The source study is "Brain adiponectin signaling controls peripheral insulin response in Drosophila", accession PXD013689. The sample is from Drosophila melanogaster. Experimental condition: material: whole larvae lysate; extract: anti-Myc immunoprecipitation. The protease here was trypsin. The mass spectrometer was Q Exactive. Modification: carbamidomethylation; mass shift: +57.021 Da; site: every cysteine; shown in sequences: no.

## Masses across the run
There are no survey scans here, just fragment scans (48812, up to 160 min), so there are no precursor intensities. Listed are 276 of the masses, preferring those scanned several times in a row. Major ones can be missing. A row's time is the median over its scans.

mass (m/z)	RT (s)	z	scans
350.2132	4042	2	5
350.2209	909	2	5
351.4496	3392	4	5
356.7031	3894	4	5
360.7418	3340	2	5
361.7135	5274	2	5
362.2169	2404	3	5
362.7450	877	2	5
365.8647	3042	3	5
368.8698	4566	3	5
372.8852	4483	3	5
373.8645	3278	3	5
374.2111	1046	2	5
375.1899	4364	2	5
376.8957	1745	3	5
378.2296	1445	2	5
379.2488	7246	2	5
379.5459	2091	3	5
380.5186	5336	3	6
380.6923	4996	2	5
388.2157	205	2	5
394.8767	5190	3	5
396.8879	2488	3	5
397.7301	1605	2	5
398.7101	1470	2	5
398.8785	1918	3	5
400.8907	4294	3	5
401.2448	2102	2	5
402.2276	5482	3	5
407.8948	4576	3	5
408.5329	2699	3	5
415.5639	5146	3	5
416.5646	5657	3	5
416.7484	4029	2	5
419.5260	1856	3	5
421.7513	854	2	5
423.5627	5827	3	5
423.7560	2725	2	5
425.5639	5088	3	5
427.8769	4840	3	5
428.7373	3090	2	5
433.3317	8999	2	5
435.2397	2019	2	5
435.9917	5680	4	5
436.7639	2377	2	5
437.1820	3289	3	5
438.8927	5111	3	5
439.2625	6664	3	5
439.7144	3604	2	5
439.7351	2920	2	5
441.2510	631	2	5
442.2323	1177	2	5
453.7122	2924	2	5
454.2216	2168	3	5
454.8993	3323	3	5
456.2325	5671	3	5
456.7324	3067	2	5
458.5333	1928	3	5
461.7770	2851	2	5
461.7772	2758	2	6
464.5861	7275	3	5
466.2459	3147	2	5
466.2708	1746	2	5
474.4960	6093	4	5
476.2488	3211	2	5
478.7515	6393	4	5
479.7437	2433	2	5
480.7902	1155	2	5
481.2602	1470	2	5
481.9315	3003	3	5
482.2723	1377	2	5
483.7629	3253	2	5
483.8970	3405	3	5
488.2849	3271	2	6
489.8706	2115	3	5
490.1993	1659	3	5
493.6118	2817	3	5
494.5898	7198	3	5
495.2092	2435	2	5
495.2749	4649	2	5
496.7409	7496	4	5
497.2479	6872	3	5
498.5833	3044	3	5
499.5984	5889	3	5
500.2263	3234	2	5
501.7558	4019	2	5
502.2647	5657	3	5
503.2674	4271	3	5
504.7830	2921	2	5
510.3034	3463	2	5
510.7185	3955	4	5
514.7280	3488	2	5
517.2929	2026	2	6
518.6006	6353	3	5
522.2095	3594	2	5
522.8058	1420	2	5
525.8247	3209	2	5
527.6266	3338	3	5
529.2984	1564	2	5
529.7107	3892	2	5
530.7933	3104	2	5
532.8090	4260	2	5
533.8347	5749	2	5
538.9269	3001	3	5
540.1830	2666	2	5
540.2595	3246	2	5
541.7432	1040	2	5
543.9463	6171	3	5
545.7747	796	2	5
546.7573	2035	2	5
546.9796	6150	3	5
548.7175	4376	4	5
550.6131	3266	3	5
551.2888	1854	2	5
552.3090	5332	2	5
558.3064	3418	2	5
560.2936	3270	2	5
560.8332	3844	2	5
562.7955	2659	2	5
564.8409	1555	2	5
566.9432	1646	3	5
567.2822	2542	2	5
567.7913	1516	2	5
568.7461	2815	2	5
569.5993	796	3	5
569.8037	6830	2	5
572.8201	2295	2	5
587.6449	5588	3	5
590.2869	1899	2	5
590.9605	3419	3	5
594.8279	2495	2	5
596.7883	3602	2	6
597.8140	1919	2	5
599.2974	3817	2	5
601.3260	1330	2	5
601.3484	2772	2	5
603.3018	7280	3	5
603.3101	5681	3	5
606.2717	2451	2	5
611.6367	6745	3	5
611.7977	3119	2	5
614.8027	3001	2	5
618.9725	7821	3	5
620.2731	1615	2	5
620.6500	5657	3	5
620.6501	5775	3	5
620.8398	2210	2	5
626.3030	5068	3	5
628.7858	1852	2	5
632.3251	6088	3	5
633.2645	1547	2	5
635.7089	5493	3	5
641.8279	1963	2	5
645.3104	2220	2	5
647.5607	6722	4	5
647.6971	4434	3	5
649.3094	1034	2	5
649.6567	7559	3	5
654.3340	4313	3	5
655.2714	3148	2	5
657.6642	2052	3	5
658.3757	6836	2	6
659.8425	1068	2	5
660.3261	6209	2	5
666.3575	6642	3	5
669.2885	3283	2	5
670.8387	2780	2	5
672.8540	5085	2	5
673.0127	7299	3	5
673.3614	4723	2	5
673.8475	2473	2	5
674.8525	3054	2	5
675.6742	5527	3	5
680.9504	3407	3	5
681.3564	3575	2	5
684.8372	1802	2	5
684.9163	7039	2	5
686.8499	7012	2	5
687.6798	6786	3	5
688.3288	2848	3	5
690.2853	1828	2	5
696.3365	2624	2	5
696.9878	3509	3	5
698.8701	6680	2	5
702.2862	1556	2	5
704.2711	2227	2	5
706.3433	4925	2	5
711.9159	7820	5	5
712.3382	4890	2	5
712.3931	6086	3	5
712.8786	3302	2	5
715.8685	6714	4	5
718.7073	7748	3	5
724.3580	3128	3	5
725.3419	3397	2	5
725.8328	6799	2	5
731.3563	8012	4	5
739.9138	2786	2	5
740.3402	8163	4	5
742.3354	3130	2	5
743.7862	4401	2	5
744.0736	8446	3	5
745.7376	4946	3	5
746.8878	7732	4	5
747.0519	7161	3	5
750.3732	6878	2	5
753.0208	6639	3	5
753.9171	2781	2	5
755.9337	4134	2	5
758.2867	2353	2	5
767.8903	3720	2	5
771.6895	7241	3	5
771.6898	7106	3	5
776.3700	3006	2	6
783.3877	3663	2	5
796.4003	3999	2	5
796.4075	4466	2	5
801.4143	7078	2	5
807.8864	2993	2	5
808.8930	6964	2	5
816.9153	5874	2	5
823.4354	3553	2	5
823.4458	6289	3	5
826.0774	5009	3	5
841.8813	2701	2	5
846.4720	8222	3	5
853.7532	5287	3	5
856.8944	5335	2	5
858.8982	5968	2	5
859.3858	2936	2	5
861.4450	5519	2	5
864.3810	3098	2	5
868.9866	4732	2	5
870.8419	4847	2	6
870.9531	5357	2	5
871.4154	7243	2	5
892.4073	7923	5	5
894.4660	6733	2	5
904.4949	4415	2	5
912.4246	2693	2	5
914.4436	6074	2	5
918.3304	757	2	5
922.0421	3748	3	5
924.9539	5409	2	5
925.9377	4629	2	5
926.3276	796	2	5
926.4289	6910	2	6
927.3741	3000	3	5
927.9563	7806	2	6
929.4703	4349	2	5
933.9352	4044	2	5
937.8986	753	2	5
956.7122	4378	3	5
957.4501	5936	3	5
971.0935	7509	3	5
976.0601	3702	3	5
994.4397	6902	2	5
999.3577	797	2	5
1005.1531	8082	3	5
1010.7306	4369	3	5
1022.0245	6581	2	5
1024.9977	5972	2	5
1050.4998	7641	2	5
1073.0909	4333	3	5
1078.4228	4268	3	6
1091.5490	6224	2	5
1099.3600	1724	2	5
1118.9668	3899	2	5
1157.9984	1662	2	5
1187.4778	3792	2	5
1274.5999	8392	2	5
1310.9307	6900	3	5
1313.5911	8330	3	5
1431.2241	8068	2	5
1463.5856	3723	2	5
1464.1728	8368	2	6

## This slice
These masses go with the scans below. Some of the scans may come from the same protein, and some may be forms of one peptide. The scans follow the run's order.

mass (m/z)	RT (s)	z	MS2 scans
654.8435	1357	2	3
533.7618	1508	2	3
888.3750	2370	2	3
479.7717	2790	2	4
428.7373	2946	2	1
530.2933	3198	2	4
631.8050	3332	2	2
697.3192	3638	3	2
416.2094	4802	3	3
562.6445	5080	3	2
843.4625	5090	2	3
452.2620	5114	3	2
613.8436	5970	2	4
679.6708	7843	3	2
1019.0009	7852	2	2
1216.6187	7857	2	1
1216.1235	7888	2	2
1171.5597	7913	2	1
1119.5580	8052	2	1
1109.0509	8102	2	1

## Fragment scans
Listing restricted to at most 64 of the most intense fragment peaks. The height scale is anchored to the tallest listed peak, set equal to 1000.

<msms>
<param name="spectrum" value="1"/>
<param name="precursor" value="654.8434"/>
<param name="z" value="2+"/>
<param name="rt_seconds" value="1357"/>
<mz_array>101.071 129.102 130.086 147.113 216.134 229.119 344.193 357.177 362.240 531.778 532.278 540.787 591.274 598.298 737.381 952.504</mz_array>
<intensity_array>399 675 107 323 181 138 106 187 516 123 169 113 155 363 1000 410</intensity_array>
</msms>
Ions assigned:
y1 147.113
y3 362.240
y6 737.381
y8 952.504
y9^2+ 540.787
y10^2+ 598.298
b2 229.119
b3 357.177
y1-H2O 129.102
y1-NH3 130.086
y9-H2O^2+ 531.778
y9-NH3^2+ 532.278
int(SK) 216.134
int(QSK) 344.193
int(PYDSK) 591.274
Imm-Q 101.071
Possible identities:
1. IDQSKPYDSKK [very high, 99%]
Source protein: Myosin heavy chain, muscle (Mhc, P05661)

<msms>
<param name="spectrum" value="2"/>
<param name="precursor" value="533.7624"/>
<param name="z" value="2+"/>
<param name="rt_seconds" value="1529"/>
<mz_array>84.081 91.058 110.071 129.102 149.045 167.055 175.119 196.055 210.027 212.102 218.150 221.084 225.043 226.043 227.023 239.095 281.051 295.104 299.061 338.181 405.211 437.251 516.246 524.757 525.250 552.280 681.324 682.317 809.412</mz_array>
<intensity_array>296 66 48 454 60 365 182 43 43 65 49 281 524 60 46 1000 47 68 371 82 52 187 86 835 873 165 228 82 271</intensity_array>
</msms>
Ions assigned:
y1 175.119
y2 338.181
y3 437.251
y4 552.280
y5 681.324
y6 809.412
y6^2+ 405.211
parent-H2O^2+ 524.757
parent-NH3^2+ 525.250
Imm-K-NH3 84.081
Possible identities:
1. QEKEDVYR [very high, 99%]
Source protein: Myosin heavy chain, muscle (Mhc, P05661)

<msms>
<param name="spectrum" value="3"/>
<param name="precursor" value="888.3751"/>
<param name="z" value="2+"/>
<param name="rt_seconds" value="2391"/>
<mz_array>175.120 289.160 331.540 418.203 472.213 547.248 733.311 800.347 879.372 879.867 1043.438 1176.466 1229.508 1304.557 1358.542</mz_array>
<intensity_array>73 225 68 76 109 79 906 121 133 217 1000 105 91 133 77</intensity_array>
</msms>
Ions assigned:
y1 175.120
y3 289.160
y4 418.203
y5 547.248
y7 733.311
y11 1176.466
y12 1304.557
b4 472.213
b7 800.347
b9 1043.438
b11 1229.508
b12 1358.542
parent-H2O^2+ 879.372
parent-NH3^2+ 879.867
Possible identities:
1. GREEQAEQDGEEEGGR [very high, 99%]
Source protein: Myosin heavy chain, muscle (Mhc, P05661)

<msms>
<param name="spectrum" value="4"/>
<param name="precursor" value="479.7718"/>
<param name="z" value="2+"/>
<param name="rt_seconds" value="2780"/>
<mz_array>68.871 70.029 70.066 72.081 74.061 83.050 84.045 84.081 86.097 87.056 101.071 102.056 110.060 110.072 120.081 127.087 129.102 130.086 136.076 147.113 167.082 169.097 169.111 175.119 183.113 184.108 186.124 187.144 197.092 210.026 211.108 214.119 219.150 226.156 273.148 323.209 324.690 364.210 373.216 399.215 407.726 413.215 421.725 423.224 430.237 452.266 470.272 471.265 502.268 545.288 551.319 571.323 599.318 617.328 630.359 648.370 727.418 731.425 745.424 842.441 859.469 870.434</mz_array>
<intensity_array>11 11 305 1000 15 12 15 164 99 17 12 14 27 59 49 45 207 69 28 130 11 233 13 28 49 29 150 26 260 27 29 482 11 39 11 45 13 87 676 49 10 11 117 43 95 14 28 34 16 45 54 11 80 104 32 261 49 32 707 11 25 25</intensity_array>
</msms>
Ions assigned:
y1 147.113
y3 423.224
y4 551.319
y5 648.370
y5^2+ 324.690
y6 745.424
y6^2+ 373.216
y7 859.469
y7^2+ 430.237
b2 214.119
y1-H2O 129.102
y1-NH3 130.086
y5-H2O 630.359
y6-H2O 727.418
y6-H2O^2+ 364.210
y7-NH3 842.441
y7-NH3^2+ 421.725
b2-NH3 197.092
a2 186.124
int(PK) 226.156
int(PPK) 323.209
int(PPKF) 470.272
int(PKFE) 502.268
int(PPKFE) 599.318
Imm-P 70.066
Imm-V 72.081
Imm-E-H2O 84.045
Imm-K-NH3 84.081
Imm-N 87.056
Imm-E 102.056
Imm-F 120.081
Possible identities:
1. VNPPKFEK [very high, 99%]
Source protein: Myosin heavy chain, muscle (Mhc, P05661)

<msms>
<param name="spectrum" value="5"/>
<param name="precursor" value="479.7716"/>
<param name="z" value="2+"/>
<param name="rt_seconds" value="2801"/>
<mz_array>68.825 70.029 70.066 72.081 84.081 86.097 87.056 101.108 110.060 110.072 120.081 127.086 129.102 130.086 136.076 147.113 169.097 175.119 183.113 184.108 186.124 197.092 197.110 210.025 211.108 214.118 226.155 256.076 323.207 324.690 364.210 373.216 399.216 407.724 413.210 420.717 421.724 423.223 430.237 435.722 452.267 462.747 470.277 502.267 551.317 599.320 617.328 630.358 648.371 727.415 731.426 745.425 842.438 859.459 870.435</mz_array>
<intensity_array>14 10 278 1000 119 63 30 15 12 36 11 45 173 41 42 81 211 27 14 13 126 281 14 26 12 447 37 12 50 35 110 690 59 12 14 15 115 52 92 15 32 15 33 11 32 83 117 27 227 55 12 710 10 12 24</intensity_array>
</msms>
The same precursor as scan 4 and at about the same time. Recurring here: that scan's y3, y4, y5, y5^2+, y6, y6^2+, y7 and y7^2+.
Ions assigned:
y1 147.113
y3 423.223
y4 551.317
y5 648.371
y5^2+ 324.690
y6 745.425
y6^2+ 373.216
y7 859.459
y7^2+ 430.237
b2 214.118
y1-H2O 129.102
y1-NH3 130.086
y5-H2O 630.358
y6-H2O 727.415
y6-H2O^2+ 364.210
y7-NH3 842.438
y7-NH3^2+ 421.724
b2-NH3 197.092
a2 186.124
int(PK) 226.155
int(PPK) 323.207
int(PPKF) 470.277
int(PKFE) 502.267
int(PPKFE) 599.320
Imm-P 70.066
Imm-V 72.081
Imm-K-NH3 84.081
Imm-N 87.056
Imm-K 101.108
Imm-F 120.081
Possible identities:
1. VNPPKFEK [very high, 99%]
Source protein: Myosin heavy chain, muscle (Mhc, P05661)

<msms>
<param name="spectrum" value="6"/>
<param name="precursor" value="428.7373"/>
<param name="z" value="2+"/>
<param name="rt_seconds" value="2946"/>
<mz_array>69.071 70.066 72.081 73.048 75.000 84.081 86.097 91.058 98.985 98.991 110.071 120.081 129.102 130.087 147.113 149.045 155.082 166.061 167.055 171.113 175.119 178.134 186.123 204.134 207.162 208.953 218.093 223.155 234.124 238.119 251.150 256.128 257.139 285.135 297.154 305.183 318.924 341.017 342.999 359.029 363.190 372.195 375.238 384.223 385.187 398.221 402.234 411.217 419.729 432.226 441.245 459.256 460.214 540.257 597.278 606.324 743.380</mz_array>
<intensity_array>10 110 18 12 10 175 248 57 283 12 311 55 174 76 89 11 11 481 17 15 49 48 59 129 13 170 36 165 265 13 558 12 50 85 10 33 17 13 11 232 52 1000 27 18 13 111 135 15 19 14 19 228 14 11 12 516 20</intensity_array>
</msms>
Ions assigned:
y1 147.113
y2 204.134
y3 305.183
y4 402.234
y5 459.256
y6 606.324
y7 743.380
y7^2+ 372.195
b2 251.150
b3 398.221
y1-H2O 129.102
y1-NH3 130.087
y2-H2O 186.123
y4-H2O 384.223
y5-H2O 441.245
y7-H2O^2+ 363.190
a2 223.155
parent-H2O^2+ 419.729
int(GP) 155.082
int(GPT-H2O) 238.119
int(GPT) 256.128
int(HF-CO) 257.139
int(HF) 285.135
Imm-P 70.066
Imm-K-NH3 84.081
Imm-L/I 86.097
Imm-H 110.071
Imm-F 120.081
Possible identities:
1. IHFGPTGK [very high, 99%]
Source protein: Myosin heavy chain, muscle (Mhc, P05661)

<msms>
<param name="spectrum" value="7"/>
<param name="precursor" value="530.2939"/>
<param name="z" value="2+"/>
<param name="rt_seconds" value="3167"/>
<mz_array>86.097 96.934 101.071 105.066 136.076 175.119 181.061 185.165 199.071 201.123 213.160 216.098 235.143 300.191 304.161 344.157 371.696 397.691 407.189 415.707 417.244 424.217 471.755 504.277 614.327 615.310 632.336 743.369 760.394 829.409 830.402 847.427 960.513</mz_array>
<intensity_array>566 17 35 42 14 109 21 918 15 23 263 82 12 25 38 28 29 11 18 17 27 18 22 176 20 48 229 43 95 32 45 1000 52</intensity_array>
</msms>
Ions assigned:
y1 175.119
y2 304.161
y3 417.244
y4 504.277
y5 632.336
y6 760.394
y7 847.427
y7^2+ 424.217
y8 960.513
b2 213.160
b3 300.191
y5-H2O 614.327
y5-NH3 615.310
y6-NH3 743.369
y6-H2O^2+ 371.696
y7-H2O 829.409
y7-NH3 830.402
y7-NH3^2+ 415.707
y8-H2O^2+ 471.755
a2 185.165
int(IS) 201.123
int(SQ) 216.098
int(SQQ) 344.157
Imm-L/I 86.097
Imm-Q 101.071
Possible identities:
1. VISQQSLER [very high, 99%]
Source protein: Myosin heavy chain, muscle (Mhc, P05661)

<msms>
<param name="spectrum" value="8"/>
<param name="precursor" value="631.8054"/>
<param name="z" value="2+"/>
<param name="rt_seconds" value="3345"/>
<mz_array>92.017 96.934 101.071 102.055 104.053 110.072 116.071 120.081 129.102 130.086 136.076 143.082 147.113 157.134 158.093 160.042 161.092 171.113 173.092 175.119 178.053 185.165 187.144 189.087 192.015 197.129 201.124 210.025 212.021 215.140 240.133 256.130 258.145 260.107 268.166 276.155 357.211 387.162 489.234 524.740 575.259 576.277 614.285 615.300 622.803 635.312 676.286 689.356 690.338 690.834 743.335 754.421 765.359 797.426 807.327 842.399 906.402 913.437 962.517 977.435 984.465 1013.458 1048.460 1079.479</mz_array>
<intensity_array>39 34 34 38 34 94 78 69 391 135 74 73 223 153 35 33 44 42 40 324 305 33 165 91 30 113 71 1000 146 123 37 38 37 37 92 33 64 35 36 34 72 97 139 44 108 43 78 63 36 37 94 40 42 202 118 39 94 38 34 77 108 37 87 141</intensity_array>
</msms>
Ions assigned:
y1 147.113
y6 676.286
y7 807.327
y8 906.402
y9 977.435
y10 1048.460
y10^2+ 524.740
y11^2+ 575.259
b2 215.140
b4 357.211
y1-H2O 129.102
y1-NH3 130.086
y7-CH4SO 743.335
y8-CH4SO 842.399
y9-CH4SO 913.437
b2-H2O 197.129
b3-H2O 268.166
a2 187.144
parent-H2O^2+ 622.803
Imm-M 104.053
Imm-H 110.072
Possible identities:
1. ITAAVMHM[Oxidation]GGMK [moderate, 75%]
2. ITAAVMHMGGM[Oxidation]K [very low, 20%]
Same sequence; the site is what is uncertain.
Source protein: Myosin heavy chain, muscle (Mhc, P05661)

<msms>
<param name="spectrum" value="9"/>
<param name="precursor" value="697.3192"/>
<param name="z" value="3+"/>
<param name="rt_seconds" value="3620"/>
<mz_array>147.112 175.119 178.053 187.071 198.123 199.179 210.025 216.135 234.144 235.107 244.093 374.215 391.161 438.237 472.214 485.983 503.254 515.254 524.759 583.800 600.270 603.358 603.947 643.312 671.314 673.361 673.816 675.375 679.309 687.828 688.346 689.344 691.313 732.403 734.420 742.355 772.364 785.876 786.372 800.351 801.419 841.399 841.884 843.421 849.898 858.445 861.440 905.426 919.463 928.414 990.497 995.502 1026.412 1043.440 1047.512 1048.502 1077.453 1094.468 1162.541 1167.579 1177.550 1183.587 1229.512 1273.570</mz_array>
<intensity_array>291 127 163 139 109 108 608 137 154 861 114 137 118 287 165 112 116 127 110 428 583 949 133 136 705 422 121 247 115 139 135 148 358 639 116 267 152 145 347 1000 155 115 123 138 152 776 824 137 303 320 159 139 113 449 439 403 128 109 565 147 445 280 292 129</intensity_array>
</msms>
Compared with scan 3, the neutral mass is about 314.20 Da heavier. The peaks in common include scan 3's b4, b7, b9 and b11. Shifted by that mass: that scan's y3 to 603.358 (y6 here), y4 to 732.403 (y7 here), y5 to 861.440 (y8 here), y7 to 1047.512 (y10 here).
Ions assigned:
y1 147.112
y2 234.144
y6 603.358
y7 732.403
y8 861.440
y9 990.497
y10 1047.512
y11 1162.541
b4 472.214
b5 600.270
b6 671.314
b7 800.351
b8 928.414
b9 1043.440
b11 1229.512
y2-H2O 216.135
y8-H2O 843.421
y10-H2O^2+ 515.254
y12-NH3 1273.570
b9-NH3 1026.412
a6 643.312
a7 772.364
parent-H2O^3+ 691.313
int(GE) 187.071
int(QD) 244.093
Possible identities:
1. GREEQAEQDGEEEGGRVSK [very high, 99%]
Source protein: Myosin heavy chain, muscle (Mhc, P05661)

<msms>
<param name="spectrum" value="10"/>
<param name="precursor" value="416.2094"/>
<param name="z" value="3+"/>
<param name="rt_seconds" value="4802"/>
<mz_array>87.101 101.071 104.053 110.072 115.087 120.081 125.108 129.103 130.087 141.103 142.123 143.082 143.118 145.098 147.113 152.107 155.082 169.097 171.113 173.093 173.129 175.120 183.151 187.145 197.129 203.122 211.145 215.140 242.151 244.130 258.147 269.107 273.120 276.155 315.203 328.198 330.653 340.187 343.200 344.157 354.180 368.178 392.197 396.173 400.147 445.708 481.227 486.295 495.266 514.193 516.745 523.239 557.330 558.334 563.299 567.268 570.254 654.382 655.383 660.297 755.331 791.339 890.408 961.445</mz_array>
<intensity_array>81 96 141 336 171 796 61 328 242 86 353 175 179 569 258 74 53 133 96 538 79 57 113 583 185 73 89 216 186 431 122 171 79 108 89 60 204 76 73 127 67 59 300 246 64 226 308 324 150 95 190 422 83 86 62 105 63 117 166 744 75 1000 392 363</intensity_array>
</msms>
Ions assigned:
y1 147.113
y4 392.197
y5 523.239
y6 660.297
y6^2+ 330.653
y7 791.339
y7^2+ 396.173
y8 890.408
y8^2+ 445.708
y9 961.445
y9^2+ 481.227
y10^2+ 516.745
y11^2+ 567.268
b2 215.140
y1-H2O 129.103
y1-NH3 130.087
b2-H2O 197.129
a2 187.145
int(AA-CO) 115.087
int(AA) 143.082
int(AV-CO) 143.118
int(TA-CO) 145.098
int(TA-H2O) 155.082
int(AV) 171.113
int(TA) 173.093
int(AAV) 242.151
int(TAA) 244.130
int(MH) 269.107
int(TAAV) 343.200
int(VMH) 368.178
int(MHM) 400.147
Imm-M 104.053
Imm-H 110.072
Possible identities:
1. ITAAVMHMGGMK [very high, 99%]
Source protein: Myosin heavy chain, muscle (Mhc, P05661)

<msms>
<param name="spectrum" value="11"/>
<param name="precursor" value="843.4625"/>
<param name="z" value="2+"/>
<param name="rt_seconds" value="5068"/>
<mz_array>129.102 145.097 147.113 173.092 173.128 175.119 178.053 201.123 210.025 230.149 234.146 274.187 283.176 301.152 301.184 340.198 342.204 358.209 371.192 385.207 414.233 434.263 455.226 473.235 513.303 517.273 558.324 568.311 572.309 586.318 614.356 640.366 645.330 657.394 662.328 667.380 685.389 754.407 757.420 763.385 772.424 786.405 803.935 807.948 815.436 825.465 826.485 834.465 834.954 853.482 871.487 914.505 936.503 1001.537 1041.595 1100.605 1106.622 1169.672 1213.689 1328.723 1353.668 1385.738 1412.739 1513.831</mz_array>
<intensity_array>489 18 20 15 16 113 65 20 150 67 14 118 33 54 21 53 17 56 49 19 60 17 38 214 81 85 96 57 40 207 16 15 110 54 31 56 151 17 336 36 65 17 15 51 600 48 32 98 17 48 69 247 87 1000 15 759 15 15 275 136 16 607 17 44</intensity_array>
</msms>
Ions assigned:
y1 175.119
y2 274.187
y5 517.273
y6 645.330
y8 815.436
y9 914.505
y10 1001.537
y11 1100.605
y12 1213.689
y13 1328.723
y14 1385.738
y15 1513.831
y15^2+ 757.420
y16^2+ 807.948
b2 173.092
b3 301.184
b4 358.209
b5 473.235
b6 586.318
b7 685.389
b8 772.424
b9 871.487
b11 1041.595
b15 1412.739
b3-H2O 283.176
b4-H2O 340.198
b5-H2O 455.226
b6-H2O 568.311
b7-H2O 667.380
b8-H2O 754.407
b9-H2O 853.482
a2 145.097
a6 558.324
a7 657.394
parent-H2O^2+ 834.465
parent-NH3^2+ 834.954
int(TK) 230.149
int(KGD) 301.152
int(GDIV) 385.207
int(KGDI) 414.233
Possible identities:
1. ATKGDIVSVGLQGGEVR [very high, 99%]
Source protein: Myosin heavy chain, muscle (Mhc, P05661)

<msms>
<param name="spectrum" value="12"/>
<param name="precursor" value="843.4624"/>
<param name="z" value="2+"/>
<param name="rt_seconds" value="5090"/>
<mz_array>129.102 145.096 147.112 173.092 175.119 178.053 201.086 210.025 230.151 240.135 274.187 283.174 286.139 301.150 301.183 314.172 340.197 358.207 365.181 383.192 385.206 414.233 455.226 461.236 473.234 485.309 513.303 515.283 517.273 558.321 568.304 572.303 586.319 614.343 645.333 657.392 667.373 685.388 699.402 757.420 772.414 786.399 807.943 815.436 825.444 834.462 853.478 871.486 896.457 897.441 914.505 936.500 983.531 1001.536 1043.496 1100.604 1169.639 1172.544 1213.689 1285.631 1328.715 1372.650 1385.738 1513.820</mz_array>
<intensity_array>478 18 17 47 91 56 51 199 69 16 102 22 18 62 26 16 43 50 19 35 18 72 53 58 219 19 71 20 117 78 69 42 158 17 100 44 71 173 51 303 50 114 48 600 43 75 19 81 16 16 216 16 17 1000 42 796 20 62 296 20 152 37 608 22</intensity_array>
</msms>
The same precursor as scan 11 and at about the same time. Recurring here: scan 11's y10, y11, y12, y13, y14, y15, y15^2+ and y16^2+.
Ions assigned:
y1 175.119
y2 274.187
y5 517.273
y6 645.333
y8 815.436
y9 914.505
y10 1001.536
y11 1100.604
y12 1213.689
y13 1328.715
y14 1385.738
y15 1513.820
y15^2+ 757.420
y16^2+ 807.943
b2 173.092
b3 301.183
b4 358.207
b5 473.234
b6 586.319
b7 685.388
b8 772.414
b9 871.486
y10-H2O 983.531
b3-H2O 283.174
b4-H2O 340.197
b5-H2O 455.226
b6-H2O 568.304
b7-H2O 667.373
b9-H2O 853.478
a2 145.096
a6 558.321
a7 657.392
parent-H2O^2+ 834.462
int(TK) 230.151
int(GDI) 286.139
int(KGD) 301.150
int(GDIV) 385.206
int(KGDI) 414.233
Possible identities:
1. ATKGDIVSVGLQGGEVR [very high, 99%]
Source protein: Myosin heavy chain, muscle (Mhc, P05661)

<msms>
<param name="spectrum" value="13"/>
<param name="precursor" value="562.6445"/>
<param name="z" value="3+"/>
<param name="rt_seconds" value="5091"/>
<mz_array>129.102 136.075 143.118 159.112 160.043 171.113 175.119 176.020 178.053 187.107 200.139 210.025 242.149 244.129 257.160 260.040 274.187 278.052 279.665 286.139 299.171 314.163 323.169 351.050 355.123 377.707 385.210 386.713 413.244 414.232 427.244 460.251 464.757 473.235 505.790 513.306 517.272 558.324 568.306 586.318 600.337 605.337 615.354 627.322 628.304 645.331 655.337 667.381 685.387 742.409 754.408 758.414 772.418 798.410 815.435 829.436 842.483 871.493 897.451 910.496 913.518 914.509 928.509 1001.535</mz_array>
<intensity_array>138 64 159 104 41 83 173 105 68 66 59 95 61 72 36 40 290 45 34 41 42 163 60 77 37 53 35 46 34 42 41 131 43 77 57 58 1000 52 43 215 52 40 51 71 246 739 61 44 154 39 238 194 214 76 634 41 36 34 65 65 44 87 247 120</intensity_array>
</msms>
Same neutral mass as scan 11, at another charge and at about the same time. The peaks in common include scan 11's b9, y1, y2, y5, y6, y8, y9 and y10.
Ions assigned:
y1 175.119
y2 274.187
y4 460.251
y5 517.272
y6 645.331
y6^2+ 323.169
y7 758.414
y8 815.435
y9 914.509
y10 1001.535
b5 473.235
b6 586.318
b7 685.387
b8 772.418
b8^2+ 386.713
b9 871.493
b10 928.509
b10^2+ 464.757
y2-NH3 257.160
y6-H2O 627.322
y6-NH3 628.304
y6-H2O^2+ 314.163
y8-NH3 798.410
b6-H2O 568.306
b7-H2O 667.381
b8-H2O 754.408
b8-H2O^2+ 377.707
b9-H2O^2+ 427.244
b10-H2O 910.496
a6 558.324
int(GL-CO) 143.118
int(VS-CO) 159.112
int(GL) 171.113
int(VS) 187.107
int(LQ) 242.149
int(SVG) 244.129
int(GDI) 286.139
int(GLQ) 299.171
int(GDIV) 385.210
int(KGDI) 414.232
Possible identities:
1. ATKGDIVSVGLQGGEVR [very high, 99%]
Source protein: Myosin heavy chain, muscle (Mhc, P05661)

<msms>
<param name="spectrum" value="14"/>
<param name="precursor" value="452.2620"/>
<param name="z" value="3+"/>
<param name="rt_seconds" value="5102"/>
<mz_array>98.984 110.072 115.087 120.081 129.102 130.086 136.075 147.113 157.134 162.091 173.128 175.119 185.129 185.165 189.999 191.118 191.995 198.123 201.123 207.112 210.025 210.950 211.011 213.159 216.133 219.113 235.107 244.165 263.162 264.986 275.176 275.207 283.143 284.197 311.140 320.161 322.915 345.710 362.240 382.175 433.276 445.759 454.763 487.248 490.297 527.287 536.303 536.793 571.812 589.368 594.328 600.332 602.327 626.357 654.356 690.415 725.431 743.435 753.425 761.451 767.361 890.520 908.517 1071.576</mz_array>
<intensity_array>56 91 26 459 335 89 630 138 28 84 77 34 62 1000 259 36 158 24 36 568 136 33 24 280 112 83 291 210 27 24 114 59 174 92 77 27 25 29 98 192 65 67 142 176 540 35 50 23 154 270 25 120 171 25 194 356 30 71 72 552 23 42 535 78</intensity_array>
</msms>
Ions assigned:
y1 147.113
y2 275.207
y3 362.240
y4 433.276
y5 490.297
y6 589.368
y7 690.415
y7^2+ 345.710
y8 761.451
y9 908.517
y9^2+ 454.763
y10 1071.576
y11^2+ 571.812
b2 213.159
b3 284.197
b5 594.328
y1-H2O 129.102
y1-NH3 130.086
y8-H2O 743.435
y9-H2O^2+ 445.759
y10-H2O^2+ 527.287
a2 185.165
int(IA-CO) 157.134
int(TV-CO) 173.128
int(IA) 185.129
int(FA-CO) 191.118
int(SK-H2O) 198.123
int(TV) 201.123
int(AY-CO) 207.112
int(SK) 216.133
int(FA) 219.113
int(AY) 235.107
int(YF-CO) 283.143
int(YF) 311.140
int(FAT) 320.161
int(AYF) 382.175
Imm-F 120.081
Imm-Y 136.075
Possible identities:
1. VIAYFATVGASKK [very high, 99%]
Source protein: Myosin heavy chain, muscle (Mhc, P05661)

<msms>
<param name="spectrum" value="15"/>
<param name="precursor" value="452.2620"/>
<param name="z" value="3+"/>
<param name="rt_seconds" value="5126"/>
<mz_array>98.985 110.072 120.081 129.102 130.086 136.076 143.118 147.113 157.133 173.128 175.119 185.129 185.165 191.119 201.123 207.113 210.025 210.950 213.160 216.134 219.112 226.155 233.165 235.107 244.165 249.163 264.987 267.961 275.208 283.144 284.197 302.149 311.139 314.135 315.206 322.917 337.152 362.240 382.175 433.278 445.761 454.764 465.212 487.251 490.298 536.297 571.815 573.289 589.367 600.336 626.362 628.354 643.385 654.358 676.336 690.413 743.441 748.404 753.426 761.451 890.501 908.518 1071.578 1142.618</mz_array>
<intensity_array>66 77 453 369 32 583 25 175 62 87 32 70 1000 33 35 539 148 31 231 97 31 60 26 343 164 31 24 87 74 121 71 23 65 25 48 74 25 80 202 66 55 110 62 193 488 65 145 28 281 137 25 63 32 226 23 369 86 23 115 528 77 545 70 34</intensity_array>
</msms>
Same precursor as scan 14 and at about the same time. The peaks in common include scan 14's y5, y6, y7, y8, y9, y9^2+, y10 and y11^2+.
Ions assigned:
y1 147.113
y2 275.208
y3 362.240
y4 433.278
y5 490.298
y6 589.367
y7 690.413
y8 761.451
y9 908.518
y9^2+ 454.764
y10 1071.578
y10^2+ 536.297
y11 1142.618
y11^2+ 571.815
y12^2+ 628.354
b2 213.160
b3 284.197
y1-H2O 129.102
y1-NH3 130.086
y8-H2O 743.441
y9-H2O 890.501
y9-H2O^2+ 445.761
b7-H2O 748.404
a2 185.165
int(IA-CO) 157.133
int(TV-CO) 173.128
int(IA) 185.129
int(FA-CO) 191.119
int(TV) 201.123
int(AY-CO) 207.113
int(SK) 216.134
int(FA) 219.112
int(AY) 235.107
int(YF-CO) 283.144
int(YF) 311.139
int(AYF) 382.175
Imm-F 120.081
Imm-Y 136.076
Possible identities:
1. VIAYFATVGASKK [very high, 99%]
Source protein: Myosin heavy chain, muscle (Mhc, P05661)

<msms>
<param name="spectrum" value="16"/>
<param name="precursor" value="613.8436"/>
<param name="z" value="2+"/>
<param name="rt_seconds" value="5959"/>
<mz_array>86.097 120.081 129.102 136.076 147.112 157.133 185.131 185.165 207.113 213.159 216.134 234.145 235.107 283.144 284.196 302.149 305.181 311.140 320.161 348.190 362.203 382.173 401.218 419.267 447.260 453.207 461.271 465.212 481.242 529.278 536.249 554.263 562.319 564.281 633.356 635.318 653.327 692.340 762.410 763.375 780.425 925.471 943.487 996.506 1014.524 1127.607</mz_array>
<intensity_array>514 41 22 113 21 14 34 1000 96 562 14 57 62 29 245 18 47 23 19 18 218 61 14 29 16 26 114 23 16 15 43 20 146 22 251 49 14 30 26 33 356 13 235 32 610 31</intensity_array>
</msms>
Compared with scan 14, the neutral mass is about 128.09 Da lighter. Shared peaks include that scan's b2, b3 and y1. Shifted by that mass: scan 14's y3 to 234.145 (y2 here), y4 to 305.181 (y3 here), y5 to 362.203 (y4 here), y6 to 461.271 (y5 here), y7 to 562.319 (y6 here).
Ions assigned:
y1 147.112
y2 234.145
y3 305.181
y4 362.203
y5 461.271
y6 562.319
y7 633.356
y8 780.425
y9 943.487
y10 1014.524
y11 1127.607
b2 213.159
b3 284.196
b4 447.260
y1-H2O 129.102
y2-H2O 216.134
y8-H2O 762.410
y9-H2O 925.471
y10-H2O 996.506
a2 185.165
a4 419.267
int(AY-CO) 207.113
int(AY) 235.107
int(YF-CO) 283.144
int(FAT-H2O) 302.149
int(YF) 311.140
int(FAT) 320.161
int(IAY) 348.190
int(AYF) 382.173
Imm-L/I 86.097
Imm-F 120.081
Imm-Y 136.076
Possible identities:
1. VIAYFATVGASK [very high, 99%]
Source protein: Myosin heavy chain, muscle (Mhc, P05661)

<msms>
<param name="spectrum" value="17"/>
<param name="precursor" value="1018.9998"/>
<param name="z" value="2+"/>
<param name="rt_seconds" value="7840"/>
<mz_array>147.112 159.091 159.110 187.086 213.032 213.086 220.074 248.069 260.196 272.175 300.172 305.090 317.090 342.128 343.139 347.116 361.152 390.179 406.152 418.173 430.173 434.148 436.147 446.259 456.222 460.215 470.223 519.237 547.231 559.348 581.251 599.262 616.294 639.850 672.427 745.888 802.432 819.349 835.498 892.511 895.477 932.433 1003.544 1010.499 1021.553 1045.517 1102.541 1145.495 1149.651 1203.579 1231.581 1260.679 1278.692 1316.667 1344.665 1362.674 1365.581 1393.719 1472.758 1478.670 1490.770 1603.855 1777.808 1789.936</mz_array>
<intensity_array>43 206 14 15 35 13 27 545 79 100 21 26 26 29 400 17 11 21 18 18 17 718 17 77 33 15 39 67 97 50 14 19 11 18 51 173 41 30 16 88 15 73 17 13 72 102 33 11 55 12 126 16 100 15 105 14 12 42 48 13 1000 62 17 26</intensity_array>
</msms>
Ions assigned:
y1 147.112
y2 260.196
y4 446.259
y5 559.348
y6 672.427
y7 835.498
y8 892.511
y9 1021.553
y10 1149.651
y11 1278.692
y11^2+ 639.850
y12 1393.719
y13 1490.770
y13^2+ 745.888
y14 1603.855
y14^2+ 802.432
y15 1789.936
y15^2+ 895.477
b2 248.069
b3 434.148
b4 547.231
b9 1145.495
b11 1365.581
b12 1478.670
b15 1777.808
y9-H2O 1003.544
y11-H2O 1260.679
y13-H2O 1472.758
a2 220.074
a3 406.152
a4 519.237
parent-NH3^2+ 1010.499
int(PD) 213.086
int(WI-CO) 272.175
int(WI) 300.172
int(PDE) 342.128
int(CW) 347.116
int(PDEK) 470.223
int(PDEKE) 599.262
Imm-W 159.091
Possible identities:
1. SCWIPDEKEGYLLGEIK [very high, 99%]
Source protein: Myosin heavy chain, muscle (Mhc, P05661)

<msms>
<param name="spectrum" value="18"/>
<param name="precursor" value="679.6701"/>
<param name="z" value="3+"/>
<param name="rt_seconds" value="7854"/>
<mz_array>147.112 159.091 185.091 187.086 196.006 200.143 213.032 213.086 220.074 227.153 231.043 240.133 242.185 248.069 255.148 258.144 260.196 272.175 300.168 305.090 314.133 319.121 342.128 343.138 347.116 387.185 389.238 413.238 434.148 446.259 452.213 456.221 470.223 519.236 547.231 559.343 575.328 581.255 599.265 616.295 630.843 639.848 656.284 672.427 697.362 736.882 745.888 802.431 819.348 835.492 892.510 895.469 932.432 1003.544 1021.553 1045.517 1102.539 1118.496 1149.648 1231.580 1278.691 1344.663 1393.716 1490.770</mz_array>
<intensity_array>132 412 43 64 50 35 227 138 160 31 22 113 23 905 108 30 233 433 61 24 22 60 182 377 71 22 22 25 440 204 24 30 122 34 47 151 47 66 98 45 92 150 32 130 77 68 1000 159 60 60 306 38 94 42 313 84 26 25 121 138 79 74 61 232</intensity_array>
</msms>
Same neutral mass as scan 17, at another charge and at about the same time. Recurring here: scan 17's y10, y11, y11^2+, y12, y13, y13^2+, y14^2+ and y15^2+.
Ions assigned:
y1 147.112
y2 260.196
y3 389.238
y4 446.259
y5 559.343
y6 672.427
y7 835.492
y8 892.510
y9 1021.553
y10 1149.648
y10^2+ 575.328
y11 1278.691
y11^2+ 639.848
y12 1393.716
y12^2+ 697.362
y13 1490.770
y13^2+ 745.888
y14^2+ 802.431
y15^2+ 895.469
b2 248.069
b3 434.148
b4 547.231
y2-H2O 242.185
y9-H2O 1003.544
y11-H2O^2+ 630.843
y13-H2O^2+ 736.882
a2 220.074
a4 519.236
int(PD-CO) 185.091
int(PD) 213.086
int(EK-H2O) 240.133
int(EK) 258.144
int(WI-CO) 272.175
int(WI) 300.168
int(CW-CO) 319.121
int(PDE) 342.128
int(CW) 347.116
int(EKE) 387.185
int(LLGE) 413.238
int(PDEK) 470.223
int(PDEKE) 599.265
int(PDEKEG) 656.284
Imm-W 159.091
Possible identities:
1. SCWIPDEKEGYLLGEIK [very high, 99%]
Source protein: Myosin heavy chain, muscle (Mhc, P05661)

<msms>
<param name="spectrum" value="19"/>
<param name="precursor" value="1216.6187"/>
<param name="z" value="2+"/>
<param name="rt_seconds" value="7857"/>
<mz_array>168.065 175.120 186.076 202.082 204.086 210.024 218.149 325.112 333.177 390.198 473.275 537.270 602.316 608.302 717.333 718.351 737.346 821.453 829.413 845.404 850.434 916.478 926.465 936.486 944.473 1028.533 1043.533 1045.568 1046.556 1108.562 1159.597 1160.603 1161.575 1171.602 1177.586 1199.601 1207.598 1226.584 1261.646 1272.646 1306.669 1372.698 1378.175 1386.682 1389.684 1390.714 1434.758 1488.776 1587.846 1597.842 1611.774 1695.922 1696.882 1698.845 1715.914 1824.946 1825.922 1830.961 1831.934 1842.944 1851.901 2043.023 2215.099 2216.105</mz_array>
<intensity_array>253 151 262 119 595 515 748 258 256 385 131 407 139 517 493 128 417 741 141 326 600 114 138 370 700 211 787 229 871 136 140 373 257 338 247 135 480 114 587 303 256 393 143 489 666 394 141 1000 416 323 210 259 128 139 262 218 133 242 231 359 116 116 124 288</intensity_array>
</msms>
Ions assigned:
y2 218.149
y3 333.177
y4 390.198
y5 537.270
y6 608.302
y7 737.346
y8 850.434
y10 1046.556
y11 1160.603
y12 1261.646
y14 1488.776
y15 1587.846
y16 1715.914
b5 473.275
b6 602.316
b8 845.404
b9 944.473
b10 1043.533
b11 1171.602
b12 1272.646
b13 1386.682
b16 1695.922
b17 1824.946
b19 2043.023
b21 2215.099
y10-H2O 1028.533
y13-NH3 1372.698
b9-H2O 926.465
a9 916.478
b21 M+1 2216.105
Possible identities:
1. SKGSLEDQVVQTNPVLEAFGN[Deamidated]AK [very high, 99%]
Source protein: Myosin heavy chain, muscle (Mhc, P05661)

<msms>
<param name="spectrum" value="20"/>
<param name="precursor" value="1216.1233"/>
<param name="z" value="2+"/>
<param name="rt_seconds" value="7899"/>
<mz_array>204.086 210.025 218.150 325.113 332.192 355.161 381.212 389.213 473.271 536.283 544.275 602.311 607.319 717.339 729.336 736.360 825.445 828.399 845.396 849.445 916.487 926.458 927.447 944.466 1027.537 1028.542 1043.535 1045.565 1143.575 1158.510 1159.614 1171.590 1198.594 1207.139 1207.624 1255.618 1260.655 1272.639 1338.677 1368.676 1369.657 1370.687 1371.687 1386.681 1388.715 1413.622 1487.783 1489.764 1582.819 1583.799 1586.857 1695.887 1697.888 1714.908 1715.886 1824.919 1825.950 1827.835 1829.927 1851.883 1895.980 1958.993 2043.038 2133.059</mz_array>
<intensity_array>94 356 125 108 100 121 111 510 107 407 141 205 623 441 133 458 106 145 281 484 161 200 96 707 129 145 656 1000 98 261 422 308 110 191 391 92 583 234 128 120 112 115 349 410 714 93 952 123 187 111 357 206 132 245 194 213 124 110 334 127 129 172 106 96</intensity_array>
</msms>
Relative to scan 19, the neutral mass is about 0.99 Da lighter. Shared peaks include that scan's b10, b11, b12, b13, b16, b17, b19 and y2. Moved by the same mass: that scan's y3 to 332.192, y4 to 389.213, y5 to 536.283, y6 to 607.319, y7 to 736.360.
Ions assigned:
y2 218.150
y3 332.192
y4 389.213
y5 536.283
y6 607.319
y7 736.360
y8 849.445
y10 1045.565
y11 1159.614
y12 1260.655
y13 1388.715
y14 1487.783
y15 1586.857
y16 1714.908
y17 1829.927
y18 1958.993
b5 473.271
b6 602.311
b7 717.339
b8 845.396
b9 944.466
b10 1043.535
b11 1171.590
b12 1272.639
b13 1386.681
b16 1695.887
b17 1824.919
b18 1895.980
b19 2043.038
y10-NH3 1028.542
y13-NH3 1371.687
y16-NH3 1697.888
b9-H2O 926.458
b9-NH3 927.447
b12-NH3 1255.618
b13-H2O 1368.676
b13-NH3 1369.657
Possible identities:
1. SKGSLEDQVVQTNPVLEAFGNAK [very high, 99%]
Source protein: Myosin heavy chain, muscle (Mhc, P05661)

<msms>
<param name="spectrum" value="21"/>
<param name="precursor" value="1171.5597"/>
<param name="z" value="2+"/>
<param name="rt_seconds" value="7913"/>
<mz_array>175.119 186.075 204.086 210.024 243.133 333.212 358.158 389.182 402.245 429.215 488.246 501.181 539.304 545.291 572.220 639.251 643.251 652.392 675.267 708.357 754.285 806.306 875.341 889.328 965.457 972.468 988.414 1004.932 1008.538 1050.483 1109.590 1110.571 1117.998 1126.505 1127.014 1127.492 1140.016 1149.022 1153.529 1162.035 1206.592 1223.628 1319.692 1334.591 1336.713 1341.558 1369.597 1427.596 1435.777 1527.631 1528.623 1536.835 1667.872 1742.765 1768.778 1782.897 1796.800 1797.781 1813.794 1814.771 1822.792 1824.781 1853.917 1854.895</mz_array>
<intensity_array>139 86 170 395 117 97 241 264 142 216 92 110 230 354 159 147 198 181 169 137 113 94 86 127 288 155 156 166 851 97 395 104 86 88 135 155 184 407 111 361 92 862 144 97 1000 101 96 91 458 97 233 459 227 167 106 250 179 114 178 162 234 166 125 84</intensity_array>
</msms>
Ions assigned:
y1 175.119
y3 402.245
y4 539.304
y5 652.392
y8 1008.538
y9 1109.590
y10 1223.628
y11 1336.713
y12 1435.777
y13 1536.835
y14 1667.872
y15 1782.897
y16 1853.917
b2 243.133
b3 358.158
b6 675.267
b7 806.306
b12 1334.591
y10-NH3 1206.592
y11-NH3 1319.692
b8-H2O 889.328
b9-H2O 988.414
Possible identities:
1. IEDMADMTVLNTPCVLHNLR [high, 90%]
Source protein: Myosin heavy chain, muscle (Mhc, P05661)

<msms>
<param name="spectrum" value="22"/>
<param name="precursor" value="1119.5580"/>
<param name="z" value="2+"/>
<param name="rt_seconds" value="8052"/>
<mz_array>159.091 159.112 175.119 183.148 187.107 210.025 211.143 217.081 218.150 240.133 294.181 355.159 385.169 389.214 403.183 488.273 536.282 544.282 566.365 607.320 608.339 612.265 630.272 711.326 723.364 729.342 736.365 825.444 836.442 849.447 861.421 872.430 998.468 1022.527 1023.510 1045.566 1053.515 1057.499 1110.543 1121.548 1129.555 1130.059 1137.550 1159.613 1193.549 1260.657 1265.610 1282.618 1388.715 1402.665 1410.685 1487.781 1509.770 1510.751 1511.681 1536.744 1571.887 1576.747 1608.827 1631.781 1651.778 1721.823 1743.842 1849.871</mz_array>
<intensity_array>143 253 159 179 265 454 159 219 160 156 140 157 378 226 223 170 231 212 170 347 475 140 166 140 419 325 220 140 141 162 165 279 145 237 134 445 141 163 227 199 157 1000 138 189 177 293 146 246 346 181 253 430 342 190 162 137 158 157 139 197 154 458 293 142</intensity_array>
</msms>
Ions assigned: none
Possible identities: no peptide assigned

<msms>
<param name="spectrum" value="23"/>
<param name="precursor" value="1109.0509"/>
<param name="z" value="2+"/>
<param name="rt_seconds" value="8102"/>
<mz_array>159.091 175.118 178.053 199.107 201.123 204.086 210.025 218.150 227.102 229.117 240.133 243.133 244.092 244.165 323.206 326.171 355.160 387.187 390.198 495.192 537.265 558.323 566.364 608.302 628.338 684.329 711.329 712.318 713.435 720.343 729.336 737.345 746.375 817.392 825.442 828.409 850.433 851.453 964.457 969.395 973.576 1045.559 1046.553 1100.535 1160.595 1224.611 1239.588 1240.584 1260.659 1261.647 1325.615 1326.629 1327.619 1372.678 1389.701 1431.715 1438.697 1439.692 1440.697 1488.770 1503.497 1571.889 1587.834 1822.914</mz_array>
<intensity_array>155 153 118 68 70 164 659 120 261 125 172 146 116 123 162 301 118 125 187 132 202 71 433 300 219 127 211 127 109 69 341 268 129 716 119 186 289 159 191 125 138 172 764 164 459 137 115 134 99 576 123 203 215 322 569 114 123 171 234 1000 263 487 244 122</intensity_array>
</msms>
Against scan 19, the neutral mass is about 215.14 Da lighter. The peaks in common include scan 19's y6, y7, y8, y10, y11, y12, y14 and y15. Moved by the same mass: scan 19's b6 to 387.187 (b4 here), b9 to 729.336 (b7 here), b10 to 828.409 (b8 here).
Ions assigned:
y2 218.150
y4 390.198
y5 537.265
y6 608.302
y7 737.345
y8 850.433
y10 1046.553
y11 1160.595
y12 1261.647
y13 1389.701
y14 1488.770
y15 1587.834
b4 387.187
b7 729.336
b8 828.409
y2-NH3 201.123
y13-NH3 1372.678
b3-H2O 240.133
b7-H2O 711.329
b7-NH3 712.318
parent-NH3^2+ 1100.535
int(LE) 243.133
int(DQ) 244.092
Possible identities:
1. GSLEDQVVQTNPVLEAFGN[Deamidated]AK [high, 95%]
Source protein: Myosin heavy chain, muscle (Mhc, P05661)

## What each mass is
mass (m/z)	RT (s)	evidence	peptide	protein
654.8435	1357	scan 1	IDQSKPYDSKK	Mhc
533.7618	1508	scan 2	QEKEDVYR	Mhc
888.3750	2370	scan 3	GREEQAEQDGEEEGGR	Mhc
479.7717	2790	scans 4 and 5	VNPPKFEK	Mhc
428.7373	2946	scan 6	IHFGPTGK	Mhc
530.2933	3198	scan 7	VISQQSLER	Mhc
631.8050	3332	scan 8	ITAAVMHM[Oxidation]GGMK (site uncertain)	Mhc
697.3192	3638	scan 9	GREEQAEQDGEEEGGRVSK	Mhc
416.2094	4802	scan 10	ITAAVMHMGGMK	Mhc
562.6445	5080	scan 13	ATKGDIVSVGLQGGEVR	Mhc
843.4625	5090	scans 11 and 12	ATKGDIVSVGLQGGEVR	Mhc
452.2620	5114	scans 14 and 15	VIAYFATVGASKK	Mhc
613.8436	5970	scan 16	VIAYFATVGASK	Mhc
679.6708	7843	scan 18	SCWIPDEKEGYLLGEIK	Mhc
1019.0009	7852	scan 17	SCWIPDEKEGYLLGEIK	Mhc
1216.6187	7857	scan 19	SKGSLEDQVVQTNPVLEAFGN[Deamidated]AK	Mhc
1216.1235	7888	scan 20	SKGSLEDQVVQTNPVLEAFGNAK	Mhc
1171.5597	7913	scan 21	IEDMADMTVLNTPCVLHNLR	Mhc
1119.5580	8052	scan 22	no label	-
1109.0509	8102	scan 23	GSLEDQVVQTNPVLEAFGN[Deamidated]AK	Mhc

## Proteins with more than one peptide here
- Scans 1, 2, 3, 4, 5, 6, 7, 8, 9, 10, 11, 12, 13, 14, 15, 16, 17, 18, 19, 20, 21 and 23: 15 peptides of Myosin heavy chain, muscle (Mhc, P05661). These scans cover residues 26-70, 80-107, 192-204, 211-233, 249-256, 272-280, 343-362 and 367-385 of its 1962 residues.